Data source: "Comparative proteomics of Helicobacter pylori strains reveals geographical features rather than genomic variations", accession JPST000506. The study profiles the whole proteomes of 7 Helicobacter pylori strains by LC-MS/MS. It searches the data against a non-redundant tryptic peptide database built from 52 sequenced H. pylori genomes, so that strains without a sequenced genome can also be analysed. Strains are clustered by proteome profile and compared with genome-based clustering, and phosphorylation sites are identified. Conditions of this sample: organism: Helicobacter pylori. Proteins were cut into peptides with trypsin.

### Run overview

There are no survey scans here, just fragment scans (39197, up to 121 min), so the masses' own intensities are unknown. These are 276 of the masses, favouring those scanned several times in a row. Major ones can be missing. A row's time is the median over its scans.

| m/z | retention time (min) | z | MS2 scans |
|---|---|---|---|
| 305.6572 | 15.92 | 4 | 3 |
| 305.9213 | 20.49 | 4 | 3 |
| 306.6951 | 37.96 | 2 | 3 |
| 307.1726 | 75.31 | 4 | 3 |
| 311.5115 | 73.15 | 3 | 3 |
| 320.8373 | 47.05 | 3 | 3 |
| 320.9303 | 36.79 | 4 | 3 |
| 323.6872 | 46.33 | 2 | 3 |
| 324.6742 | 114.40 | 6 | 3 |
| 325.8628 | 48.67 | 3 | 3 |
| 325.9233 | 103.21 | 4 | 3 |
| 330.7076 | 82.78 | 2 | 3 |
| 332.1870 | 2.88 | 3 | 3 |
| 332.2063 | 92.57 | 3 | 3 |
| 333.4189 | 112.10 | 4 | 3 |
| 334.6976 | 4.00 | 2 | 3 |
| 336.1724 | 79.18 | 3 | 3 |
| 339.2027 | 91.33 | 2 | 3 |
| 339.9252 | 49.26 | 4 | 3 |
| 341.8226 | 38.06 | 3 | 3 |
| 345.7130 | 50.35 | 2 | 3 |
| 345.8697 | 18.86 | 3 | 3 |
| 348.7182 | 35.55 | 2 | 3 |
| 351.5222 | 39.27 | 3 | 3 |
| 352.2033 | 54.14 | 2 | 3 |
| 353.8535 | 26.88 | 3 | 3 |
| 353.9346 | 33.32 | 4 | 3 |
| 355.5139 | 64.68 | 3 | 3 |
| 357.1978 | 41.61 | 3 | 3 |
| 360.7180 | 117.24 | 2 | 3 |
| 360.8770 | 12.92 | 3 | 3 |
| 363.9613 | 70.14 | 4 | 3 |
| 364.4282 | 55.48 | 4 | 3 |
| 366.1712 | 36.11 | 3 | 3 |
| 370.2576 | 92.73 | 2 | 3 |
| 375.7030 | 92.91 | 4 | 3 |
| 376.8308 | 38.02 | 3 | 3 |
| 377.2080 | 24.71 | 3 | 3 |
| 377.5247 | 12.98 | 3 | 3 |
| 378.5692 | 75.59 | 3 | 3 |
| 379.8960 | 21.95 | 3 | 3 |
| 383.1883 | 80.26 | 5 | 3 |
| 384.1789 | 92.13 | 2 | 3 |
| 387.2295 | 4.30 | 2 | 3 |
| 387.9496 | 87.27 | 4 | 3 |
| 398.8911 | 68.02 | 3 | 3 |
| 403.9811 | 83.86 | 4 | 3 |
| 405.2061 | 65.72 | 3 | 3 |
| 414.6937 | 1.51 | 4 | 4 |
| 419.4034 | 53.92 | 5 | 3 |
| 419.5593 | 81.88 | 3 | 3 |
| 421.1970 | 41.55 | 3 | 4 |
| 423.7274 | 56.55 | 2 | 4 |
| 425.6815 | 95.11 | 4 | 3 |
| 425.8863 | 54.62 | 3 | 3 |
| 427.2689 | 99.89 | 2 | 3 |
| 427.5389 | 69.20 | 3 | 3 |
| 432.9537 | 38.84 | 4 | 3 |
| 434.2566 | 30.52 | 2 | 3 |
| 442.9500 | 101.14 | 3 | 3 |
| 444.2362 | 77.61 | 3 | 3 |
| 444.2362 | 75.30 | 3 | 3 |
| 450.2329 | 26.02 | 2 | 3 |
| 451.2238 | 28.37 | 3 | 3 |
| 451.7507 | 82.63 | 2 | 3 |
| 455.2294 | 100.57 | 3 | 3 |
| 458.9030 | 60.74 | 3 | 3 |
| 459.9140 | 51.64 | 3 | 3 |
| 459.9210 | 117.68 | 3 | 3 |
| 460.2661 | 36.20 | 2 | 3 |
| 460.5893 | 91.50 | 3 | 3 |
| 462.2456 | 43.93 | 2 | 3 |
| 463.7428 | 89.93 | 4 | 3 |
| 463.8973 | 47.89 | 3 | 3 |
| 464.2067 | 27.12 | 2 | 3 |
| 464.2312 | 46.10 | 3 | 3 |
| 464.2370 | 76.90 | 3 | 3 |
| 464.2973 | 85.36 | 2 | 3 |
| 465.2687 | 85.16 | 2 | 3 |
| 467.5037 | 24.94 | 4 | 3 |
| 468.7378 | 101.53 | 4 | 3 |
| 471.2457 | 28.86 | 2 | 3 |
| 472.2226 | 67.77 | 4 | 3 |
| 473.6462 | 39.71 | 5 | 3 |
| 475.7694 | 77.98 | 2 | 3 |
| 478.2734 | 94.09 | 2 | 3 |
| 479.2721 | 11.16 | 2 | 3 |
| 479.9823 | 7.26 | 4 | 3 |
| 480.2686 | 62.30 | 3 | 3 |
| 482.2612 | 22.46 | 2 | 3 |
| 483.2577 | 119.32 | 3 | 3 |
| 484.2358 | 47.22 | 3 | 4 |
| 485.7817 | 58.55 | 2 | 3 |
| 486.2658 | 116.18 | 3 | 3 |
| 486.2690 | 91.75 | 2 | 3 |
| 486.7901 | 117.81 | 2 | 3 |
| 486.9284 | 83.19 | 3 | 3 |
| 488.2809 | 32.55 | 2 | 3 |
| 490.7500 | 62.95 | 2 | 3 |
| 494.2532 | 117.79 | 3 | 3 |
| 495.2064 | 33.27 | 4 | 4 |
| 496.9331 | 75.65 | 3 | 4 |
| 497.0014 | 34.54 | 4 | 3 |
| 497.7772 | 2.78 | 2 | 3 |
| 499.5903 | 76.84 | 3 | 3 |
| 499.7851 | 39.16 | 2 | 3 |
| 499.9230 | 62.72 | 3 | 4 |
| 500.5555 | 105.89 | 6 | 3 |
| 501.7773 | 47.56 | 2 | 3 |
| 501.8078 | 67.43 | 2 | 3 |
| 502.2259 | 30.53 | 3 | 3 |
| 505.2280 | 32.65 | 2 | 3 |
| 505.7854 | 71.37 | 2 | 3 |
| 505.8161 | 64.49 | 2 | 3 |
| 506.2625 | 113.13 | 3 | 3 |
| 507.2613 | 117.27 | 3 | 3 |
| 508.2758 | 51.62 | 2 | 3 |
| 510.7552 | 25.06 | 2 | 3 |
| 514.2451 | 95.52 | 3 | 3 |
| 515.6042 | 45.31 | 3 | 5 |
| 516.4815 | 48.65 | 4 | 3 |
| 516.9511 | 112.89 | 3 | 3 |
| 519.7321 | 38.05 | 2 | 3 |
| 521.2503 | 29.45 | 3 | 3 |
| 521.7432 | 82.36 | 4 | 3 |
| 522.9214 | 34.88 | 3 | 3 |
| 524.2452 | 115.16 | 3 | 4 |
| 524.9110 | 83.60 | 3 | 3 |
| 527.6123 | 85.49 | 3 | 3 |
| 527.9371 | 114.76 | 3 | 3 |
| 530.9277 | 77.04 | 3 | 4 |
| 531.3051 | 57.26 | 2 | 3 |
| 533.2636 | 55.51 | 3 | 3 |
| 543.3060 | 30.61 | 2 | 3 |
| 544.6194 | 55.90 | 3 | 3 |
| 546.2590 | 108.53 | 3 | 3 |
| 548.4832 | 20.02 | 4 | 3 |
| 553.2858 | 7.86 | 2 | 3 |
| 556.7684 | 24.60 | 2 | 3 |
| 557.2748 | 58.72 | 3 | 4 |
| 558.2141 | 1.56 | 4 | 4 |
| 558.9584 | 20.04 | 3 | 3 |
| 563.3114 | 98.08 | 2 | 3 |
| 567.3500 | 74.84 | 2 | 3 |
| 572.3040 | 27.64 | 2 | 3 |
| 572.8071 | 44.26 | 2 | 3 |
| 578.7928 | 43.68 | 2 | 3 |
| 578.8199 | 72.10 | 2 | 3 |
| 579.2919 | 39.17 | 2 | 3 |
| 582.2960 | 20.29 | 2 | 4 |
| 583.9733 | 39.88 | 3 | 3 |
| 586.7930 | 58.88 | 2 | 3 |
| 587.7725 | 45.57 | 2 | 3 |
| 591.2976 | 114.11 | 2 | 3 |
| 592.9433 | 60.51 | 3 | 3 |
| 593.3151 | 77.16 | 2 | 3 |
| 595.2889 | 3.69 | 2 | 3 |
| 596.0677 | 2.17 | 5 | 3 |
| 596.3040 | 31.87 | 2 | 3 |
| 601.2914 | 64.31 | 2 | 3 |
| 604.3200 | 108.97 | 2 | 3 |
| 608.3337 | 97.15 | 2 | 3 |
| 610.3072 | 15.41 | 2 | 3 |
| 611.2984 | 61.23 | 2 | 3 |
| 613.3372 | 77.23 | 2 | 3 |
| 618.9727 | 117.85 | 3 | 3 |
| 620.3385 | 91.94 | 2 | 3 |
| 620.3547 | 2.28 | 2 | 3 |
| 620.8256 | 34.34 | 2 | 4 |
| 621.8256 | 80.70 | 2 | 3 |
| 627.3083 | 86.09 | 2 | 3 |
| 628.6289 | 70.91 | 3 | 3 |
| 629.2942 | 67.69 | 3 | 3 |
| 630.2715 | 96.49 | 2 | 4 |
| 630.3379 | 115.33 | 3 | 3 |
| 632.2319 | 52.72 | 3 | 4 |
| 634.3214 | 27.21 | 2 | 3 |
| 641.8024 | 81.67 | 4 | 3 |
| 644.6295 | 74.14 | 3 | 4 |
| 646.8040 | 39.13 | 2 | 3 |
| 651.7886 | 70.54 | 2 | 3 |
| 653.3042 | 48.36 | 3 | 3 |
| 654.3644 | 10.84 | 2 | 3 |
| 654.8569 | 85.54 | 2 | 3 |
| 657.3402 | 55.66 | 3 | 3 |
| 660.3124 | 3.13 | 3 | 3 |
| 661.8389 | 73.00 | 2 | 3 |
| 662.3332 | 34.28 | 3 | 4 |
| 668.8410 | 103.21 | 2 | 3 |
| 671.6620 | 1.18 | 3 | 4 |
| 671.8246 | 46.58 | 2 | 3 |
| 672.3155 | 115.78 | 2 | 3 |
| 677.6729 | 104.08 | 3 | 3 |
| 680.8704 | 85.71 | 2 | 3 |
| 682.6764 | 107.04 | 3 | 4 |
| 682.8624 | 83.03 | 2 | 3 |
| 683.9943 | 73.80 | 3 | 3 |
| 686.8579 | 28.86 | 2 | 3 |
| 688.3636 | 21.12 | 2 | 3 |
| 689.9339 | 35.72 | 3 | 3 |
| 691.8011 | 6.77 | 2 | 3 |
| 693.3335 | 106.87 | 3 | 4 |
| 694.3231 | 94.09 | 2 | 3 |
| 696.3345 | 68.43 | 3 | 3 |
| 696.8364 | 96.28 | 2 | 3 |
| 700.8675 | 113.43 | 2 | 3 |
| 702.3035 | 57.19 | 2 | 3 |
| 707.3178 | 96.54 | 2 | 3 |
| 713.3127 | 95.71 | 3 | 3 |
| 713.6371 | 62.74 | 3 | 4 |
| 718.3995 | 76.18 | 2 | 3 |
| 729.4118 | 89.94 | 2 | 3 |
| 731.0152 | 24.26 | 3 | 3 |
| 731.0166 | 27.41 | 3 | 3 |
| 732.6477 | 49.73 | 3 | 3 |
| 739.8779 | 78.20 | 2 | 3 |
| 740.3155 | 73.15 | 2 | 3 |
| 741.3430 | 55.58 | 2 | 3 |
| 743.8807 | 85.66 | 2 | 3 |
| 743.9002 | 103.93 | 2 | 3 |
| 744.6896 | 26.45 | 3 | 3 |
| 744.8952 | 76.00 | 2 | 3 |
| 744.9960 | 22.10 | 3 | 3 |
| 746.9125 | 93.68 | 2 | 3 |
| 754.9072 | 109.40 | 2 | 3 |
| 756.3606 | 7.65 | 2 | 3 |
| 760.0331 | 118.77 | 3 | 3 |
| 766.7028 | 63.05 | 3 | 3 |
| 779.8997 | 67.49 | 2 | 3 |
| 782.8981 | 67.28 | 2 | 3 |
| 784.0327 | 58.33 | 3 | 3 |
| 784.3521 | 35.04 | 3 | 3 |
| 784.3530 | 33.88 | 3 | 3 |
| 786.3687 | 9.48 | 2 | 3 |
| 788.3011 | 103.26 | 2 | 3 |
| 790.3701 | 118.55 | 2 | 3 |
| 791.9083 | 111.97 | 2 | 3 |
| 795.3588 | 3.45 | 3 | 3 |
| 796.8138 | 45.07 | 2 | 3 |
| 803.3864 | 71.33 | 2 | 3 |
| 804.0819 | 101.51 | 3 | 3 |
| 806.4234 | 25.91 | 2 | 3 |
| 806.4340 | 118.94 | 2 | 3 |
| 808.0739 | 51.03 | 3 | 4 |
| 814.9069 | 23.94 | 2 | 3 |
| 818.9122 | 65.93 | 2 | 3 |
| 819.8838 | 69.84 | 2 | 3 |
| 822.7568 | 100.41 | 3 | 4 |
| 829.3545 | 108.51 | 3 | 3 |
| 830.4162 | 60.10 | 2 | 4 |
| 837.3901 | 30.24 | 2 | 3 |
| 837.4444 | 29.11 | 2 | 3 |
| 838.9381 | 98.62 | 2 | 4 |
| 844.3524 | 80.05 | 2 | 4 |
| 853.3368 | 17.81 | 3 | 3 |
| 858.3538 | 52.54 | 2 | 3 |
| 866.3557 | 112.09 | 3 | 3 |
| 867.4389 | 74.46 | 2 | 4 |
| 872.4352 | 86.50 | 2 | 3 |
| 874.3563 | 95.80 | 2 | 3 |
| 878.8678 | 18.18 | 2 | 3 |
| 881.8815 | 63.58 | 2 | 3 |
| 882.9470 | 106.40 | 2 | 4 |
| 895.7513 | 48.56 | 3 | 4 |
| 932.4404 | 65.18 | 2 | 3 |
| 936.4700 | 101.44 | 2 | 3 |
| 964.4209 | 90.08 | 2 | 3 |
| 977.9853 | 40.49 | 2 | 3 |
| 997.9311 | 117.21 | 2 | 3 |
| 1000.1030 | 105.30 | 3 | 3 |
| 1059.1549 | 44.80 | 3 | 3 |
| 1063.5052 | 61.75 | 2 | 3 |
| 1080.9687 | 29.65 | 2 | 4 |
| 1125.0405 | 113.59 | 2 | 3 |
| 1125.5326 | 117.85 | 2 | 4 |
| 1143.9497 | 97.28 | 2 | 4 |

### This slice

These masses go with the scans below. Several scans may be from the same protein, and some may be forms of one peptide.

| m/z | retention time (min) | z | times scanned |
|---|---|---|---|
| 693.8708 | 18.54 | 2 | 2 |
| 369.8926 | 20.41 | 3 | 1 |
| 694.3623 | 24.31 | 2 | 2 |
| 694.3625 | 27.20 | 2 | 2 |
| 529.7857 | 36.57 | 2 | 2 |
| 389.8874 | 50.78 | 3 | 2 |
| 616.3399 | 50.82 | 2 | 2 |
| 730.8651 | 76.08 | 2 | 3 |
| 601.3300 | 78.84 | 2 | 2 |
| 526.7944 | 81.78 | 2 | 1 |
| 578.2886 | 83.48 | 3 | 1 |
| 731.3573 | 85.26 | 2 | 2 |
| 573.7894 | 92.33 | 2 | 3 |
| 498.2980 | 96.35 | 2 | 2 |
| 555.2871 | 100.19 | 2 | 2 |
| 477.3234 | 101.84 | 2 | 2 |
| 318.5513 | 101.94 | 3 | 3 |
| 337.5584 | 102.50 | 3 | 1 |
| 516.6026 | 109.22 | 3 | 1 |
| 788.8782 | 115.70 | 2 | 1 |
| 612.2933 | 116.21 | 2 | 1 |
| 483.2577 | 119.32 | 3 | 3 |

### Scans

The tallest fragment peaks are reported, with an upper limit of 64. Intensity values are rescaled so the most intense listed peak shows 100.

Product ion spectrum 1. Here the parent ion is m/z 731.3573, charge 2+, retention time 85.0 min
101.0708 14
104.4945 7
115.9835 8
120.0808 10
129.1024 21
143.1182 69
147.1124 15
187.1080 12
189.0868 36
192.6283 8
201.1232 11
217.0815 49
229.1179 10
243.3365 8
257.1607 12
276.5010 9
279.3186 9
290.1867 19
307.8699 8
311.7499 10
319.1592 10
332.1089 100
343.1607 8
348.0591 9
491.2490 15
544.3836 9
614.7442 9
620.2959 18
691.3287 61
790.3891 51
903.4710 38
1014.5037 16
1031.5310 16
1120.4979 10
Candidate: SEDVQLVAETN[Deamidated]QK, very likely, 85% / SEDVQLVAETNQ[Deamidated]K, long shot, 10%
Too few site-determining ions to place the modification firmly.
Interpreted peaks (best match): 147.11 = y1 +K, 491.25 = y4 +TN[Deamidated]Q, 620.30 = y5 +E, 691.33 = y6 +A, 790.39 = y7 +V, 903.47 = y8 +L, 1031.53 = y9 +Q, 217.08 = b2 +SE, 332.11 = b3 +D, 129.10 = y1-H2O, 257.16 = y2-H2O, 1014.50 = y9-NH3, 189.09 = a2, 343.16 = int DVQ, 101.07 = imm. Q

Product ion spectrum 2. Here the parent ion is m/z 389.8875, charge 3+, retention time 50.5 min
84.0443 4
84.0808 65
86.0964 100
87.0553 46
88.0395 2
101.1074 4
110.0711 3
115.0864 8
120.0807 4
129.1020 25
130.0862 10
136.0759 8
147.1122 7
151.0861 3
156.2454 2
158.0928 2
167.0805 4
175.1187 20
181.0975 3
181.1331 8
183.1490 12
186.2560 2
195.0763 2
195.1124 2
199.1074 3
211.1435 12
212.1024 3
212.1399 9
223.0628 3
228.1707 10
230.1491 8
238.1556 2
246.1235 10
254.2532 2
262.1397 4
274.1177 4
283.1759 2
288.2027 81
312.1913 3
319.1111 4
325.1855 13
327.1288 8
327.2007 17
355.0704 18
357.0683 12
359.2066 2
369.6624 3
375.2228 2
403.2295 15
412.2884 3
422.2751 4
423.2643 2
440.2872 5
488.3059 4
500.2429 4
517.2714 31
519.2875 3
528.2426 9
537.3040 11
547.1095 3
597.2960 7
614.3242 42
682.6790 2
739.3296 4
Candidate: KTPLNPNDLR, toss-up, 50% / KTPINPNDLR, toss-up, 50%
The sequence fits with Ile and with Leu.
Interpreted peaks (best match): 175.12 = y1 +R, 288.20 = y2 +L, 403.23 = y3 +D, 517.27 = y4 +N, 614.32 = y5 +P, 230.15 = b2 +KT, 327.20 = b3 +P, 440.29 = b4 +L, 158.09 = y1-NH3, 500.24 = y4-NH3, 597.30 = y5-NH3, 212.14 = b2-H2O, 422.28 = b4-H2O, 537.30 = b5-NH3, 101.11 = a1, 412.29 = a4, 181.10 = int TP-H2O, 183.15 = int PL-CO, 199.11 = int TP, 211.14 = int PL, 212.10 = int NP, 312.19 = int TPL, 325.19 = int PLN, 327.13 = int PND, 84.08 = imm. K-NH3, 86.10 = imm. L/I, 87.06 = imm. N, 88.04 = imm. D

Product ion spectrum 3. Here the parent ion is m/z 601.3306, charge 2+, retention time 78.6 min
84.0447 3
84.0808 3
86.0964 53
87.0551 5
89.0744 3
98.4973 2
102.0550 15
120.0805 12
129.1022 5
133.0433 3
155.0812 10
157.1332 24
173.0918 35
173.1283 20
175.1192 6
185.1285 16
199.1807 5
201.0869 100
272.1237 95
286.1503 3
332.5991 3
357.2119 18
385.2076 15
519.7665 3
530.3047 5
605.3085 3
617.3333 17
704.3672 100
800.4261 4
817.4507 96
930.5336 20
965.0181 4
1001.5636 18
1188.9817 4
Candidate: AEAIISSNIQR, near certain, 99%
Interpreted peaks: 175.12 = y1 +R, 530.30 = y4 +NIQ, 617.33 = y5 +S, 704.37 = y6 +S, 817.45 = y7 +I, 930.53 = y8 +I, 1001.56 = y9 +A, 201.09 = b2 +AE, 272.12 = b3 +A, 385.21 = b4 +I, 286.15 = y2-NH3, 800.43 = y7-NH3, 173.09 = a2, 357.21 = a4, 157.13 = int AI-CO, 185.13 = int AI, 84.04 = imm. E-H2O, 86.10 = imm. L/I, 87.06 = imm. N, 102.06 = imm. E

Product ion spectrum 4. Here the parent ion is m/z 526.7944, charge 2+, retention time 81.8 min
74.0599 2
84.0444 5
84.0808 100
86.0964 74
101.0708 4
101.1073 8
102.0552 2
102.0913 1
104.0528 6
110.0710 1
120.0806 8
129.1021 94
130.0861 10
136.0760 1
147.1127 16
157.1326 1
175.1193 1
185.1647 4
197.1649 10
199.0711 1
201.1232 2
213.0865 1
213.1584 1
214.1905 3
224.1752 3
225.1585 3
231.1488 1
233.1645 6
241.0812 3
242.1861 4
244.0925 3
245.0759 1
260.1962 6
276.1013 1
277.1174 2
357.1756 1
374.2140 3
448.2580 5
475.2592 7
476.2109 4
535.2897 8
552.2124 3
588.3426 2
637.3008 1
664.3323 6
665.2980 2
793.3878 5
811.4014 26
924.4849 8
Candidate: KIFESGMIK, near certain, 99%
Interpreted peaks: 147.11 = y1 +K, 260.20 = y2 +I, 448.26 = y4 +GM, 535.29 = y5 +S, 664.33 = y6 +E, 811.40 = y7 +F, 924.48 = y8 +I, 242.19 = b2 +KI, 793.39 = b7, 129.10 = y1-H2O, 130.09 = y1-NH3, 374.21 = y3-NH3, 224.18 = b2-H2O, 225.16 = b2-NH3, 101.11 = a1, 214.19 = a2, 276.10 = int SGM, 277.12 = int FE, 84.04 = imm. E-H2O, 84.08 = imm. K-NH3, 86.10 = imm. L/I, 102.06 = imm. E, 104.05 = imm. M, 120.08 = imm. F

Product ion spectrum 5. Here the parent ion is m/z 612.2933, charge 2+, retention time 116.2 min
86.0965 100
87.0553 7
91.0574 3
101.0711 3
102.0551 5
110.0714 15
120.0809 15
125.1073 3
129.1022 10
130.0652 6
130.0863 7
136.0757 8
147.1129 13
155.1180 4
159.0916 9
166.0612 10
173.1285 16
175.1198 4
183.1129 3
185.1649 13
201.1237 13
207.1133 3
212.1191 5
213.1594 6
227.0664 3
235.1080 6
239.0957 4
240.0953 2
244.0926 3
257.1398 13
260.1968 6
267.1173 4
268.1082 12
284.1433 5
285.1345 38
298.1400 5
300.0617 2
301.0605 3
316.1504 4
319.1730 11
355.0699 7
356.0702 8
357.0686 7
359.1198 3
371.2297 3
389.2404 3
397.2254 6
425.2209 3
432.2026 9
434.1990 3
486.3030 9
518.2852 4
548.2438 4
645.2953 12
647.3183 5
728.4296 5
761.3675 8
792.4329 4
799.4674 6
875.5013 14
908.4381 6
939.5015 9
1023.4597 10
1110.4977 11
Candidate: LSDFNEEELK, near certain, 99%
Interpreted peaks: 147.11 = y1 +K, 260.20 = y2 +L, 389.24 = y3 +E, 518.29 = y4 +E, 761.37 = y6 +NE, 908.44 = y7 +F, 1023.46 = y8 +D, 1110.50 = y9 +S, 201.12 = b2 +LS, 316.15 = b3 +D, 129.10 = y1-H2O, 130.09 = y1-NH3, 371.23 = y3-H2O, 183.11 = b2-H2O, 298.14 = b3-H2O, 173.13 = a2, 244.09 = int NE, 86.10 = imm. L/I, 87.06 = imm. N, 102.06 = imm. E, 120.08 = imm. F

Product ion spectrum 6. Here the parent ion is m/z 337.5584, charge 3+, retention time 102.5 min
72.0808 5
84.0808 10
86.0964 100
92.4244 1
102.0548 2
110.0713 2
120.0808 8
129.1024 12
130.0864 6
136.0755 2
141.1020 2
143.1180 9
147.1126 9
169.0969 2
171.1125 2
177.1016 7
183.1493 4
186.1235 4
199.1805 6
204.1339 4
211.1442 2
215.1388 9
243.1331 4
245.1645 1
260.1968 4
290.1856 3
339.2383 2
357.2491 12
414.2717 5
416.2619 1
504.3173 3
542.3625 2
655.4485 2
Candidate: ILEIK[Carbamidomethyl]PLK, toss-up, 50% / [Carbamidomethyl]-ILEIKPLK, long shot, 25%
Too few site-determining ions to place the modification firmly.
Interpreted peaks (best match): 147.11 = y1 +K, 260.20 = y2 +L, 357.25 = y3 +P, 542.36 = y4 +K[Carbamidomethyl], 655.45 = y5 +I, 129.10 = y1-H2O, 130.09 = y1-NH3, 339.24 = y3-H2O, 199.18 = a2, 183.15 = int PL-CO, 211.14 = int PL, 215.14 = int LE-CO, 243.13 = int LE, 84.08 = imm. K-NH3, 86.10 = imm. L/I, 102.05 = imm. E

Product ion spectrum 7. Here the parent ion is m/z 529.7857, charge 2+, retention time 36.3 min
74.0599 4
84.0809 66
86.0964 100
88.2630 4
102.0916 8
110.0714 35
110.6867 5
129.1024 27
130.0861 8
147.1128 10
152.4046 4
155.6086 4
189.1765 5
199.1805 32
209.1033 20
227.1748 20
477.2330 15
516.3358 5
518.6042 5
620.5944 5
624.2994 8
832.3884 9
Candidate: LLAHFSQDK, near certain, 98%
Interpreted peaks: 147.11 = y1 +K, 477.23 = y4 +SQD, 624.30 = y5 +F, 832.39 = y7 +AH, 227.17 = b2 +LL, 129.10 = y1-H2O, 130.09 = y1-NH3, 199.18 = a2, 209.10 = int AH, 84.08 = imm. K-NH3, 86.10 = imm. L/I, 110.07 = imm. H

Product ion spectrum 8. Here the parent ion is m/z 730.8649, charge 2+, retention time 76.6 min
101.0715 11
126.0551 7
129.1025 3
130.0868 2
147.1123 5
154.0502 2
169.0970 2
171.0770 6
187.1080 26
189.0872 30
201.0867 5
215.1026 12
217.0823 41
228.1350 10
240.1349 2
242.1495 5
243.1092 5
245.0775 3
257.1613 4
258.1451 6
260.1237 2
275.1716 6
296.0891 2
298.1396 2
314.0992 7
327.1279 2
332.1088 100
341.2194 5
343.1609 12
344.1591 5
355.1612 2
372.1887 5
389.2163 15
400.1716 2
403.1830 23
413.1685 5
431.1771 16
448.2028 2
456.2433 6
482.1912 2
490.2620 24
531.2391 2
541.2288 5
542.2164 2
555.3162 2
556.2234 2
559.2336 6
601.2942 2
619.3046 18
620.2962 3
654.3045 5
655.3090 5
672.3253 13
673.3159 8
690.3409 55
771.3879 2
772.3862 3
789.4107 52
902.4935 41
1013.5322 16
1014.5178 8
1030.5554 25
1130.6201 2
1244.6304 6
Relative to scan 1, this peptide measures about 0.98 Da lighter. Shared peaks include that scan's b2, b3 and y1. Shifted by that mass: that scan's y4 to 490.26, y5 to 619.30, y6 to 690.34, y7 to 789.41, y8 to 902.49.
Candidate: SEDVQLVAETNQK, near certain, 99%
Interpreted peaks: 147.11 = y1 +K, 275.17 = y2 +Q, 389.22 = y3 +N, 490.26 = y4 +T, 619.30 = y5 +E, 690.34 = y6 +A, 789.41 = y7 +V, 902.49 = y8 +L, 1030.56 = y9 +Q, 217.08 = b2 +SE, 332.11 = b3 +D, 431.18 = b4 +V, 559.23 = b5 +Q, 672.33 = b6 +L, 771.39 = b7 +V, 129.10 = y1-H2O, 130.09 = y1-NH3, 257.16 = y2-H2O, 258.15 = y2-NH3, 372.19 = y3-NH3, 601.29 = y5-H2O, 673.32 = y6-NH3, 772.39 = y7-NH3, 1013.53 = y9-NH3, 314.10 = b3-H2O, 413.17 = b4-H2O, 541.23 = b5-H2O, 654.30 = b6-H2O, 189.09 = a2, 403.18 = a4, 531.24 = a5, 187.11 = int DV-CO, 201.09 = int AE, 215.10 = int DV, 228.14 = int VQ, 242.15 = int QL, 243.11 = int NQ, 245.08 = int ED, 341.22 = int VQL, 343.16 = int DVQ, 344.16 = int TNQ, 456.24 = int DVQL, 101.07 = imm. Q

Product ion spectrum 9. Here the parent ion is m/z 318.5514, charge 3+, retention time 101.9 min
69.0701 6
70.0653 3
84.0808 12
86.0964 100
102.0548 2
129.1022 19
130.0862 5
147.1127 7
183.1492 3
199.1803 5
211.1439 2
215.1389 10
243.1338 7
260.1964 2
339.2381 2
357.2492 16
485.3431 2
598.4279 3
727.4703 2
Candidate: ILEIKPLK, near certain, 99%
Interpreted peaks: 147.11 = y1 +K, 260.20 = y2 +L, 357.25 = y3 +P, 485.34 = y4 +K, 598.43 = y5 +I, 727.47 = y6 +E, 129.10 = y1-H2O, 130.09 = y1-NH3, 339.24 = y3-H2O, 199.18 = a2, 183.15 = int PL-CO, 211.14 = int PL, 215.14 = int LE-CO, 243.13 = int LE, 70.07 = imm. P, 84.08 = imm. K-NH3, 86.10 = imm. L/I, 102.05 = imm. E

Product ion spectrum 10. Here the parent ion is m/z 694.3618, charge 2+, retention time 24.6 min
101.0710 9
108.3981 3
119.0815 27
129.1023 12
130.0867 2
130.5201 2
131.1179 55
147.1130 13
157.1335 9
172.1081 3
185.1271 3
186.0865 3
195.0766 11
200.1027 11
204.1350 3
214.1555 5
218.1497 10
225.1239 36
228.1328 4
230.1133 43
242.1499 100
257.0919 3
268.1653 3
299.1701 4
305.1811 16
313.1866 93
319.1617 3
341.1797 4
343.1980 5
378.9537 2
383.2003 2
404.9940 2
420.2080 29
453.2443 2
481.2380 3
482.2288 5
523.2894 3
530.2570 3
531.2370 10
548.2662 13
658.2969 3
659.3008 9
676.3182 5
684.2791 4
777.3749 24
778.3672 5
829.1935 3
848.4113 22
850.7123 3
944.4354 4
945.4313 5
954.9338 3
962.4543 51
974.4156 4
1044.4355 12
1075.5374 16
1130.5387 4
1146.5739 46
Candidate: IQALNATQQN[Deamidated]SAK, near certain, 99%
Interpreted peaks: 147.11 = y1 +K, 218.15 = y2 +A, 305.18 = y3 +S, 420.21 = y4 +N[Deamidated], 548.27 = y5 +Q, 777.37 = y7 +TQ, 848.41 = y8 +A, 962.45 = y9 +N, 1075.54 = y10 +L, 1146.57 = y11 +A, 242.15 = b2 +IQ, 313.19 = b3 +A, 129.10 = y1-H2O, 130.09 = y1-NH3, 530.26 = y5-H2O, 531.24 = y5-NH3, 659.30 = y6-NH3, 944.44 = y9-H2O, 945.43 = y9-NH3, 225.12 = b2-NH3, 523.29 = b5-NH3, 214.16 = a2, 157.13 = int AL-CO, 172.11 = int QA-CO, 185.13 = int AL, 186.09 = int NA, 200.10 = int QA, 228.13 = int LN, 230.11 = int TQ, 299.17 = int ALN, 101.07 = imm. Q

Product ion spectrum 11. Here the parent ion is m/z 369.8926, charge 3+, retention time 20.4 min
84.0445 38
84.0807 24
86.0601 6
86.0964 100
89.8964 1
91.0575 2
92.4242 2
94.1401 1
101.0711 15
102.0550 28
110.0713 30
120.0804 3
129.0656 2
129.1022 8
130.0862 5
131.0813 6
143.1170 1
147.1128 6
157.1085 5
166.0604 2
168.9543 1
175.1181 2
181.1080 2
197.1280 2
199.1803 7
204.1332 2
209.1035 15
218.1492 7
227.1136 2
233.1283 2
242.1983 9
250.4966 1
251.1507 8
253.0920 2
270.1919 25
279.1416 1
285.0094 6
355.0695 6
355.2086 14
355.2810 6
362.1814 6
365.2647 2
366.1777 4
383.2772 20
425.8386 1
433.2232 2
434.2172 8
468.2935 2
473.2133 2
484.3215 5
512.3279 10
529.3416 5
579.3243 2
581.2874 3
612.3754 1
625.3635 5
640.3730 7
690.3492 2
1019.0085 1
Candidate: RLLEQIHAK, near certain, 99%
Interpreted peaks: 147.11 = y1 +K, 218.15 = y2 +A, 355.21 = y3 +H, 468.29 = y4 +I, 270.19 = b2 +RL, 383.28 = b3 +L, 640.37 = b5 +EQ, 129.10 = y1-H2O, 130.09 = y1-NH3, 579.32 = y5-NH3, 365.26 = b3-H2O, 242.20 = a2, 355.28 = a3, 181.11 = int HA-CO, 209.10 = int HA, 251.15 = int IH, 84.04 = imm. E-H2O, 84.08 = imm. K-NH3, 86.10 = imm. L/I, 101.07 = imm. Q, 102.06 = imm. E, 110.07 = imm. H

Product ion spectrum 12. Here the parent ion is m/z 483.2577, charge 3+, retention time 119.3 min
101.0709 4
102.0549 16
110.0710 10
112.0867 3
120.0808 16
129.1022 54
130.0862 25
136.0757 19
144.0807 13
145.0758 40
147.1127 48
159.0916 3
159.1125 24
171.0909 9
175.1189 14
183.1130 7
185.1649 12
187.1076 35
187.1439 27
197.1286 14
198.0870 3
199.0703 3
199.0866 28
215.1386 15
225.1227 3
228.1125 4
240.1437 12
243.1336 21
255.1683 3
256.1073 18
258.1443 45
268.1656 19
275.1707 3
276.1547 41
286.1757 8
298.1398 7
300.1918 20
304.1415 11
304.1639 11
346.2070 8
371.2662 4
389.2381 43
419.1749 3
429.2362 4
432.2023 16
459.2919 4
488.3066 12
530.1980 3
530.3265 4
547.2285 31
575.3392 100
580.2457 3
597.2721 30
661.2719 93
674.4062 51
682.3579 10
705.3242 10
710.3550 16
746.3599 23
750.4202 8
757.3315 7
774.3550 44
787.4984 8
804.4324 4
Candidate: RM[Oxidation]QDNLVSVIEK, near certain, 99%
Interpreted peaks: 147.11 = y1 +K, 276.15 = y2 +E, 389.24 = y3 +I, 488.31 = y4 +V, 575.34 = y5 +S, 674.41 = y6 +V, 787.50 = y7 +L, 304.14 = b2 +RM[Oxidation], 432.20 = b3 +Q, 547.23 = b4 +D, 661.27 = b5 +N, 774.36 = b6 +L, 129.10 = y1-H2O, 130.09 = y1-NH3, 258.14 = y2-H2O, 240.14 = b2-CH4SO, 530.20 = b4-NH3, 597.27 = b5-CH4SO, 710.36 = b6-CH4SO, 757.33 = b6-NH3, 746.36 = a6, 159.11 = int VS-CO, 187.11 = int VS, 215.14 = int IE-CO, 225.12 = int IE-H2O, 243.13 = int IE, 268.17 = int VSV-H2O, 286.18 = int VSV, 300.19 = int LVS, 429.24 = int SVIE, 101.07 = imm. Q, 102.05 = imm. E, 112.09 = imm. R-NH3

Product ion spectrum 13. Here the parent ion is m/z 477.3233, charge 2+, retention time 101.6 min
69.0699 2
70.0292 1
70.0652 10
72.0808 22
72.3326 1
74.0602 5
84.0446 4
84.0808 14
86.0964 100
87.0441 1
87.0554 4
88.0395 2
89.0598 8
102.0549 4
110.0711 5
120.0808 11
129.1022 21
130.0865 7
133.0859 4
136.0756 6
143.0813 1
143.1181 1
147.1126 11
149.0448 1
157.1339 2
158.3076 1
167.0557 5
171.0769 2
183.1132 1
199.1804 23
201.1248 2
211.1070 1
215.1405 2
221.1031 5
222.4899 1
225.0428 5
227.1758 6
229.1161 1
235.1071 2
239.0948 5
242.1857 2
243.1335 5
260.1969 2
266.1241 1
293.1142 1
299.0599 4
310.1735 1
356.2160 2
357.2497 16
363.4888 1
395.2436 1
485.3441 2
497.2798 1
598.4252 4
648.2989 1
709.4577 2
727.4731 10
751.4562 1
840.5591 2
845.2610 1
The same neutral mass as scan 9, in a different charge state and at about the same time. The peaks in common include scan 9's y1, y2, y3, y4, y5 and y6.
Candidate: ILEIKPLK, near certain, 99%
Interpreted peaks: 147.11 = y1 +K, 260.20 = y2 +L, 357.25 = y3 +P, 485.34 = y4 +K, 598.43 = y5 +I, 727.47 = y6 +E, 840.56 = y7 +L, 227.18 = b2 +IL, 356.22 = b3 +E, 129.10 = y1-H2O, 130.09 = y1-NH3, 242.19 = y2-H2O, 709.46 = y6-H2O, 199.18 = a2, 215.14 = int LE-CO, 243.13 = int LE, 70.07 = imm. P, 84.04 = imm. E-H2O, 84.08 = imm. K-NH3, 86.10 = imm. L/I, 102.05 = imm. E

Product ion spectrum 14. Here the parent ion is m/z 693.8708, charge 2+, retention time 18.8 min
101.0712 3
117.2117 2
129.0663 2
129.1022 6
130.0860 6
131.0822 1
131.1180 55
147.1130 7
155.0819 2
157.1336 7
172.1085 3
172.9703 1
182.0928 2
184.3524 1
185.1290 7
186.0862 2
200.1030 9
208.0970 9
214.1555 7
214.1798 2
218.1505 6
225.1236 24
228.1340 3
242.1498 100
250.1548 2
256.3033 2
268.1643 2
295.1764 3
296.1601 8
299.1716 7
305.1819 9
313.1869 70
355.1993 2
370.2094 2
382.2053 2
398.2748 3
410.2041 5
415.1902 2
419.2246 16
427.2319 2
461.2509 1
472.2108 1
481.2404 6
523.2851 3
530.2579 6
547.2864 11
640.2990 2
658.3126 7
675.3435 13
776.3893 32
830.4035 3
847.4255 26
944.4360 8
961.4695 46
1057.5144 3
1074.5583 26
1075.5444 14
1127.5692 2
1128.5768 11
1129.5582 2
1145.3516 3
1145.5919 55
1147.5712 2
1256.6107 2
Compared with scan 10, the neutral mass is about 0.98 Da lighter. Shared peaks include scan 10's b2, b3, y1, y2 and y3. Shifted by that mass: that scan's y4 to 419.22, y5 to 547.29, y7 to 776.39, y8 to 847.43, y9 to 961.47.
Candidate: IQALNATQQNSAK, near certain, 99%
Interpreted peaks: 147.11 = y1 +K, 218.15 = y2 +A, 305.18 = y3 +S, 419.22 = y4 +N, 547.29 = y5 +Q, 675.34 = y6 +Q, 776.39 = y7 +T, 847.43 = y8 +A, 961.47 = y9 +N, 481.24 = y9^2+, 1074.56 = y10 +L, 1145.59 = y11 +A, 242.15 = b2 +IQ, 313.19 = b3 +A, 129.10 = y1-H2O, 130.09 = y1-NH3, 530.26 = y5-NH3, 658.31 = y6-NH3, 830.40 = y8-NH3, 944.44 = y9-NH3, 225.12 = b2-NH3, 295.18 = b3-H2O, 296.16 = b3-NH3, 523.29 = b5-NH3, 214.16 = a2, 157.13 = int AL-CO, 172.11 = int QA-CO, 185.13 = int AL, 186.09 = int NA, 200.10 = int QA, 228.13 = int LN, 299.17 = int ALN, 370.21 = int ALNA, 427.23 = int QALN, 101.07 = imm. Q

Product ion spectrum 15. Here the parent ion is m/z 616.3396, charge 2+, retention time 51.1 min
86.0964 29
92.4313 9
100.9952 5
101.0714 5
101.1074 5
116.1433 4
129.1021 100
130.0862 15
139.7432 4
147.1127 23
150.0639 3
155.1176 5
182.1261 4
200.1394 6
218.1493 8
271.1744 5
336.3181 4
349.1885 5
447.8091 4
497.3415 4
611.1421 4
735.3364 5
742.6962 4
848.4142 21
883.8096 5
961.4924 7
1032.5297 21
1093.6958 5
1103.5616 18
Candidate: KAALIQEEMAK, near certain, 99%
Interpreted peaks: 147.11 = y1 +K, 218.15 = y2 +A, 349.19 = y3 +M, 735.34 = y6 +QEE, 848.41 = y7 +I, 961.49 = y8 +L, 1032.53 = y9 +A, 1103.56 = y10 +A, 200.14 = b2 +KA, 271.17 = b3 +A, 497.34 = b5 +LI, 129.10 = y1-H2O, 130.09 = y1-NH3, 182.13 = b2-H2O, 101.11 = a1, 86.10 = imm. L/I, 101.07 = imm. Q

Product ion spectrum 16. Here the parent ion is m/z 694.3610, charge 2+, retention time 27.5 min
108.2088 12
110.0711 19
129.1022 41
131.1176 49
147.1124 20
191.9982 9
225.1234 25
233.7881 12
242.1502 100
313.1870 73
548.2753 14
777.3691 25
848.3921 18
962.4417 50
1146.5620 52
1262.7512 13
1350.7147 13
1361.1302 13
Same precursor as scan 10, but 3 min later. Recurring here: that scan's b2, b3, y1, y5, y7, y9 and y11.
Candidate: IQALNATQQN[Deamidated]SAK, toss-up, 55% / IQALNATQQ[Deamidated]NSAK, long shot, 30% / IQALNATQ[Deamidated]QNSAK, long shot, 5%
Too few site-determining ions to place the modification firmly.
Interpreted peaks (best match): 147.11 = y1 +K, 548.28 = y5, 777.37 = y7 +TQ, 962.44 = y9 +NA, 1146.56 = y11 +AL, 242.15 = b2 +IQ, 313.19 = b3 +A, 129.10 = y1-H2O, 225.12 = b2-NH3

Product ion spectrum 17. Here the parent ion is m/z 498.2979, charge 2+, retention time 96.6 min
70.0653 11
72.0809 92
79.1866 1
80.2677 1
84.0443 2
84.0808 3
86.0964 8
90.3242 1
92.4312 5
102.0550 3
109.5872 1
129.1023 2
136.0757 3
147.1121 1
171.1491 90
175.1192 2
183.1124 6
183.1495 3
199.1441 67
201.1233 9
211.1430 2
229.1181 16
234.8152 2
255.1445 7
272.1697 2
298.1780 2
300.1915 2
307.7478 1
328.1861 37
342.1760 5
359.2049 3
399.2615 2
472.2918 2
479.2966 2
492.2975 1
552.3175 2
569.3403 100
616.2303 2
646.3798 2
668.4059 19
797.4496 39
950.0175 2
Candidate: VVEVPISPR, near certain, 99%
Interpreted peaks: 175.12 = y1 +R, 272.17 = y2 +P, 359.20 = y3 +S, 472.29 = y4 +I, 569.34 = y5 +P, 668.41 = y6 +V, 797.45 = y7 +E, 199.14 = b2 +VV, 328.19 = b3 +E, 255.14 = y2-NH3, 342.18 = y3-NH3, 552.32 = y5-NH3, 171.15 = a2, 300.19 = a3, 183.11 = int IS-H2O, 183.15 = int PI-CO, 201.12 = int IS, 211.14 = int PI, 229.12 = int VE, 298.18 = int PIS, 70.07 = imm. P, 72.08 = imm. V, 84.04 = imm. E-H2O, 86.10 = imm. L/I, 102.06 = imm. E

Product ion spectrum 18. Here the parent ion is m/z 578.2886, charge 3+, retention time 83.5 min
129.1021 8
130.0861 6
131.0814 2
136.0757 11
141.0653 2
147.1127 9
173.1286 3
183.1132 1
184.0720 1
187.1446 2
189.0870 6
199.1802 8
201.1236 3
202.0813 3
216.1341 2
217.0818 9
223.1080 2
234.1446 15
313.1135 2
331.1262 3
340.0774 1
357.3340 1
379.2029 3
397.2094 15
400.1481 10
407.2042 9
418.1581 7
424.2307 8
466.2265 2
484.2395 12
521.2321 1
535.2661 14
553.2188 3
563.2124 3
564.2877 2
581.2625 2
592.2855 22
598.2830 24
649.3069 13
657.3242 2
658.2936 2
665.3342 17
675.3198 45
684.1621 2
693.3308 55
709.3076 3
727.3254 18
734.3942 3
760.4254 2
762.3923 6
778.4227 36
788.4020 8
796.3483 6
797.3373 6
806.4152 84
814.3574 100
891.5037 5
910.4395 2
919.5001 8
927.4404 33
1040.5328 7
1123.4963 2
Candidate: RSYQGTLISENSYSK, near certain, 99%
Interpreted peaks: 147.11 = y1 +K, 234.14 = y2 +S, 397.21 = y3 +Y, 484.24 = y4 +S, 598.28 = y5 +N, 727.33 = y6 +E, 814.36 = y7 +S, 927.44 = y8 +I, 1040.53 = y9 +L, 407.20 = b3 +RSY, 535.27 = b4 +Q, 592.29 = b5 +G, 693.33 = b6 +T, 806.42 = b7 +L, 919.50 = b8 +I, 129.10 = y1-H2O, 130.09 = y1-NH3, 216.13 = y2-H2O, 466.23 = y4-H2O, 796.35 = y7-H2O, 797.34 = y7-NH3, 675.32 = b6-H2O, 788.40 = b7-H2O, 564.29 = a5, 665.33 = a6, 778.42 = a7, 891.50 = a8, 173.13 = int IS-CO, 183.11 = int IS-H2O, 184.07 = int NS-H2O, 189.09 = int SE-CO, 201.12 = int IS, 202.08 = int NS, 217.08 = int SE, 313.11 = int SEN-H2O, 331.13 = int SEN, 418.16 = int SENS, 136.08 = imm. Y

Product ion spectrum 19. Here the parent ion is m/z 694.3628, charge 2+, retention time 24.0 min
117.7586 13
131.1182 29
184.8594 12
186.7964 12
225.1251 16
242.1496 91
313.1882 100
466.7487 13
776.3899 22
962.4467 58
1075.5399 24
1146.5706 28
Same precursor as scan 10. A modification may sit on another residue here, which would move the fragments between the two sites. Shared peaks include scan 10's b2, b3, y9, y10 and y11.
Candidate: IQALN[Deamidated]ATQQNSAK, likely, 80%
Interpreted peaks: 776.39 = y7, 962.45 = y9 +N[Deamidated]A, 1075.54 = y10 +L, 1146.57 = y11 +A, 242.15 = b2 +IQ, 313.19 = b3 +A, 225.13 = b2-NH3

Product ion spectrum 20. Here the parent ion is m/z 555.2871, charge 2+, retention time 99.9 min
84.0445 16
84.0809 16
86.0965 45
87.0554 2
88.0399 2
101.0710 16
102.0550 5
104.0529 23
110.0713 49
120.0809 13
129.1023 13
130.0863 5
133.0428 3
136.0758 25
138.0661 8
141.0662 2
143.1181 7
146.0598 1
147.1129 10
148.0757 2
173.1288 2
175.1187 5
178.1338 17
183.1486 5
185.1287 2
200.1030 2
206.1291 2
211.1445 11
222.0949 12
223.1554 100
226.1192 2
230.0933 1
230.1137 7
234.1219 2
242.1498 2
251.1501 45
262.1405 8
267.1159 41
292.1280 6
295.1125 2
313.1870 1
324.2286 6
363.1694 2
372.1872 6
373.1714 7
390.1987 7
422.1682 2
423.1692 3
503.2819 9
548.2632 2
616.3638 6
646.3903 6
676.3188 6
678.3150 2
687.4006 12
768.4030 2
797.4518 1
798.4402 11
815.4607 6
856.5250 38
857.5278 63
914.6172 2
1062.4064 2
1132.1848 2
Candidate: MYQALIQDK, near certain, 99%
Interpreted peaks: 147.11 = y1 +K, 262.14 = y2 +D, 390.20 = y3 +Q, 503.28 = y4 +I, 616.36 = y5 +L, 687.40 = y6 +A, 815.46 = y7 +Q, 295.11 = b2 +MY, 423.17 = b3 +Q, 129.10 = y1-H2O, 130.09 = y1-NH3, 372.19 = y3-H2O, 373.17 = y3-NH3, 797.45 = y7-H2O, 798.44 = y7-NH3, 267.12 = a2, 313.19 = int QAL, 84.04 = imm. Q-NH3, 84.08 = imm. K-NH3, 86.10 = imm. L/I, 88.04 = imm. D, 101.07 = imm. Q, 104.05 = imm. M, 136.08 = imm. Y

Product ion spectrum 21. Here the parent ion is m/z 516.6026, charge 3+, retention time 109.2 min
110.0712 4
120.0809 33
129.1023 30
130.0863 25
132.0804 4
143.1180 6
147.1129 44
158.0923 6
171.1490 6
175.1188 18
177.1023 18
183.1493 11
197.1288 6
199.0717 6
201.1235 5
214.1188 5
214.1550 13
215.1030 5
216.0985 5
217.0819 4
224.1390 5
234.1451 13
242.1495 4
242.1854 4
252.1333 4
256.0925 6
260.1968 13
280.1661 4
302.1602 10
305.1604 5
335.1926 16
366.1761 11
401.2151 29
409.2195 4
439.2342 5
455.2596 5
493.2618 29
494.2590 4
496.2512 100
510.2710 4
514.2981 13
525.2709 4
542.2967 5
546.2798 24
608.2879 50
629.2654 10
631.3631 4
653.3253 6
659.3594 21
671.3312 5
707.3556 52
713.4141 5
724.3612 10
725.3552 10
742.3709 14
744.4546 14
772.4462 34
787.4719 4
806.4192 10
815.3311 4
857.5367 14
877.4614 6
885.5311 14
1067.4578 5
Candidate: QIVNSEAVVDSATSK, near certain, 99%
Interpreted peaks: 147.11 = y1 +K, 234.15 = y2 +S, 335.19 = y3 +T, 493.26 = y5 +SA, 608.29 = y6 +D, 707.36 = y7 +V, 806.42 = y8 +V, 877.46 = y9 +A, 439.23 = y9^2+, 242.15 = b2 +QI, 455.26 = b4 +VN, 542.30 = b5 +S, 671.33 = b6 +E, 742.37 = b7 +A, 129.10 = y1-H2O, 130.09 = y1-NH3, 224.14 = b2-H2O, 525.27 = b5-NH3, 653.33 = b6-H2O, 724.36 = b7-H2O, 214.16 = a2, 514.30 = a5

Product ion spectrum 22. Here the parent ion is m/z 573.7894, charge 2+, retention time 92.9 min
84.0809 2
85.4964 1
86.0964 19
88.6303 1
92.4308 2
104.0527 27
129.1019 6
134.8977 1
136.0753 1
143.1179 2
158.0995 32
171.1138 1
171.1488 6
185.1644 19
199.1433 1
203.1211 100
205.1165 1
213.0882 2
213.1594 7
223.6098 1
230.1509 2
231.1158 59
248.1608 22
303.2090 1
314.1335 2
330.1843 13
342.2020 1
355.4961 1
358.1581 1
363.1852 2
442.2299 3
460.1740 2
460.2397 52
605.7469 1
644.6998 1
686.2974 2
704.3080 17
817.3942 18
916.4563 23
Candidate: MVVIEDPDTK, near certain, 99%
Interpreted peaks: 248.16 = y2 +TK, 363.19 = y3 +D, 460.24 = y4 +P, 704.31 = y6 +ED, 817.39 = y7 +I, 916.46 = y8 +V, 231.12 = b2 +MV, 330.18 = b3 +V, 129.10 = y1-H2O, 230.15 = y2-H2O, 442.23 = y4-H2O, 686.30 = y6-H2O, 203.12 = a2, 171.15 = int VV-CO, 185.16 = int VI-CO, 199.14 = int VV, 213.09 = int DP, 213.16 = int VI, 314.13 = int PDT, 342.20 = int VIE, 358.16 = int IED, 84.08 = imm. K-NH3, 86.10 = imm. L/I, 104.05 = imm. M

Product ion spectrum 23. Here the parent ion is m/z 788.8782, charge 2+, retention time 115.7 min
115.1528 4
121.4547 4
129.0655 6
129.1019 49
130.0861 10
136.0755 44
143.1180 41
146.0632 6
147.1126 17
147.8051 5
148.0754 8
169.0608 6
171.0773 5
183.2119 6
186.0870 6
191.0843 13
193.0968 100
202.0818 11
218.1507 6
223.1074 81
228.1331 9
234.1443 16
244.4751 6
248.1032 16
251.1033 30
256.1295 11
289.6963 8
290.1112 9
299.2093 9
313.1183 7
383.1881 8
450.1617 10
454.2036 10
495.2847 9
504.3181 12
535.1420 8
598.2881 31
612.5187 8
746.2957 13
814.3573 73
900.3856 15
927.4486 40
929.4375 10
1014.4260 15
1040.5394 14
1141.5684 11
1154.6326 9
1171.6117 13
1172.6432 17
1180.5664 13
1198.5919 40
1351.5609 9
Against scan 18, this peptide measures about 156.10 Da lighter. Recurring here: that scan's y1, y2, y5, y7, y8 and y9. Moved by the same mass: scan 18's b3 to 251.10 (b2 here).
Candidate: SYQGTLISENSYSK, near certain, 99%
Interpreted peaks: 147.11 = y1 +K, 234.14 = y2 +S, 598.29 = y5 +NSY, 814.36 = y7 +SE, 927.45 = y8 +I, 1040.54 = y9 +L, 1141.57 = y10 +T, 1198.59 = y11 +G, 251.10 = b2 +SY, 1180.57 = b11, 129.10 = y1-H2O, 130.09 = y1-NH3, 223.11 = a2, 186.09 = int QG, 202.08 = int NS, 136.08 = imm. Y

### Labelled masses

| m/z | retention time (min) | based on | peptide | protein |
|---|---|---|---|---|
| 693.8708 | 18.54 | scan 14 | IQALNATQQNSAK | a variant or close relative of dsbK |
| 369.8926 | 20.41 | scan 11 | RLLEQIHAK | Uncharacterized protein (A0A2A6TTK6) |
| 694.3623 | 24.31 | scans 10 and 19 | IQALNATQQN[Deamidated]SAK | a variant or close relative of dsbK |
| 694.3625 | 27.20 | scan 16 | IQALNATQQN[Deamidated]SAK (site uncertain) | a variant or close relative of dsbK |
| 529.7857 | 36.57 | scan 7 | LLAHFSQDK | polA |
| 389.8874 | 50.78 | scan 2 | KTPLNPNDLR (I or L uncertain) | Cag pathogenicity island protein (Q75XQ7) |
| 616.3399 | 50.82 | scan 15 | KAALIQEEMAK | dsbK |
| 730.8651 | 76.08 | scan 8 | SEDVQLVAETNQK | a variant or close relative of dsbK |
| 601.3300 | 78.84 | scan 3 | AEAIISSNIQR | cag10 |
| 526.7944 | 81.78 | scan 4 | KIFESGMIK | dsbK |
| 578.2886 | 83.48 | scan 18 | RSYQGTLISENSYSK | Cag pathogenicity island protein (Q75XQ7) |
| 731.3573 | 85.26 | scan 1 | SEDVQLVAETN[Deamidated]QK (site uncertain) | a variant or close relative of dsbK |
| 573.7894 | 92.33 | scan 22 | MVVIEDPDTK | dsbK |
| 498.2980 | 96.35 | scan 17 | VVEVPISPR | Cag pathogenicity island protein (Q75XQ7) |
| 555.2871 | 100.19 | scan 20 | MYQALIQDK | a variant or close relative of polA |
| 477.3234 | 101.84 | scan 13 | ILEIKPLK | dsbK |
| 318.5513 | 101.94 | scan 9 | ILEIKPLK | dsbK |
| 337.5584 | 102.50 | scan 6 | ILEIK[Carbamidomethyl]PLK (uncertain) | dsbK, if the peptide is right |
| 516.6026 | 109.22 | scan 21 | QIVNSEAVVDSATSK | cag10 |
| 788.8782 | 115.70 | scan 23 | SYQGTLISENSYSK | Cag pathogenicity island protein (Q75XQ7) |
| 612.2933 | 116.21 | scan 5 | LSDFNEEELK | Uncharacterized protein (A0A2A6TTK6) |
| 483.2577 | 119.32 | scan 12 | RM[Oxidation]QDNLVSVIEK | dsbK |

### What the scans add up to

- Scans 1, 4, 8, 9, 10, 12, 13, 14, 15, 16 and 22: 7 peptides of Protein disulfide-isomerase DsbK (dsbK, A0A7K1NYD7) or of its close relatives. Scans 6 and 19 may belong here too.
- Scans 2, 17, 18 and 23: 4 peptides of Cag pathogenicity island protein (HP0522, Q75XQ7). These scans cover residues 348-356 and 386-410 of its 481 residues.
- Scans 3 and 21: 2 peptides of Cag pathogenicity island protein 10 (cag10, A0A2Z5VD46). These scans cover residues 86-100 and 149-159 of its 252 residues.
- Scans 5 and 11: 2 peptides of Uncharacterized protein (BB432_02300, A0A2A6TTK6). These scans cover residues 60-69 and 78-86 of its 112 residues.
- Scans 7 and 20: 2 peptides of DNA polymerase I (polA, P56105) or of its close relatives.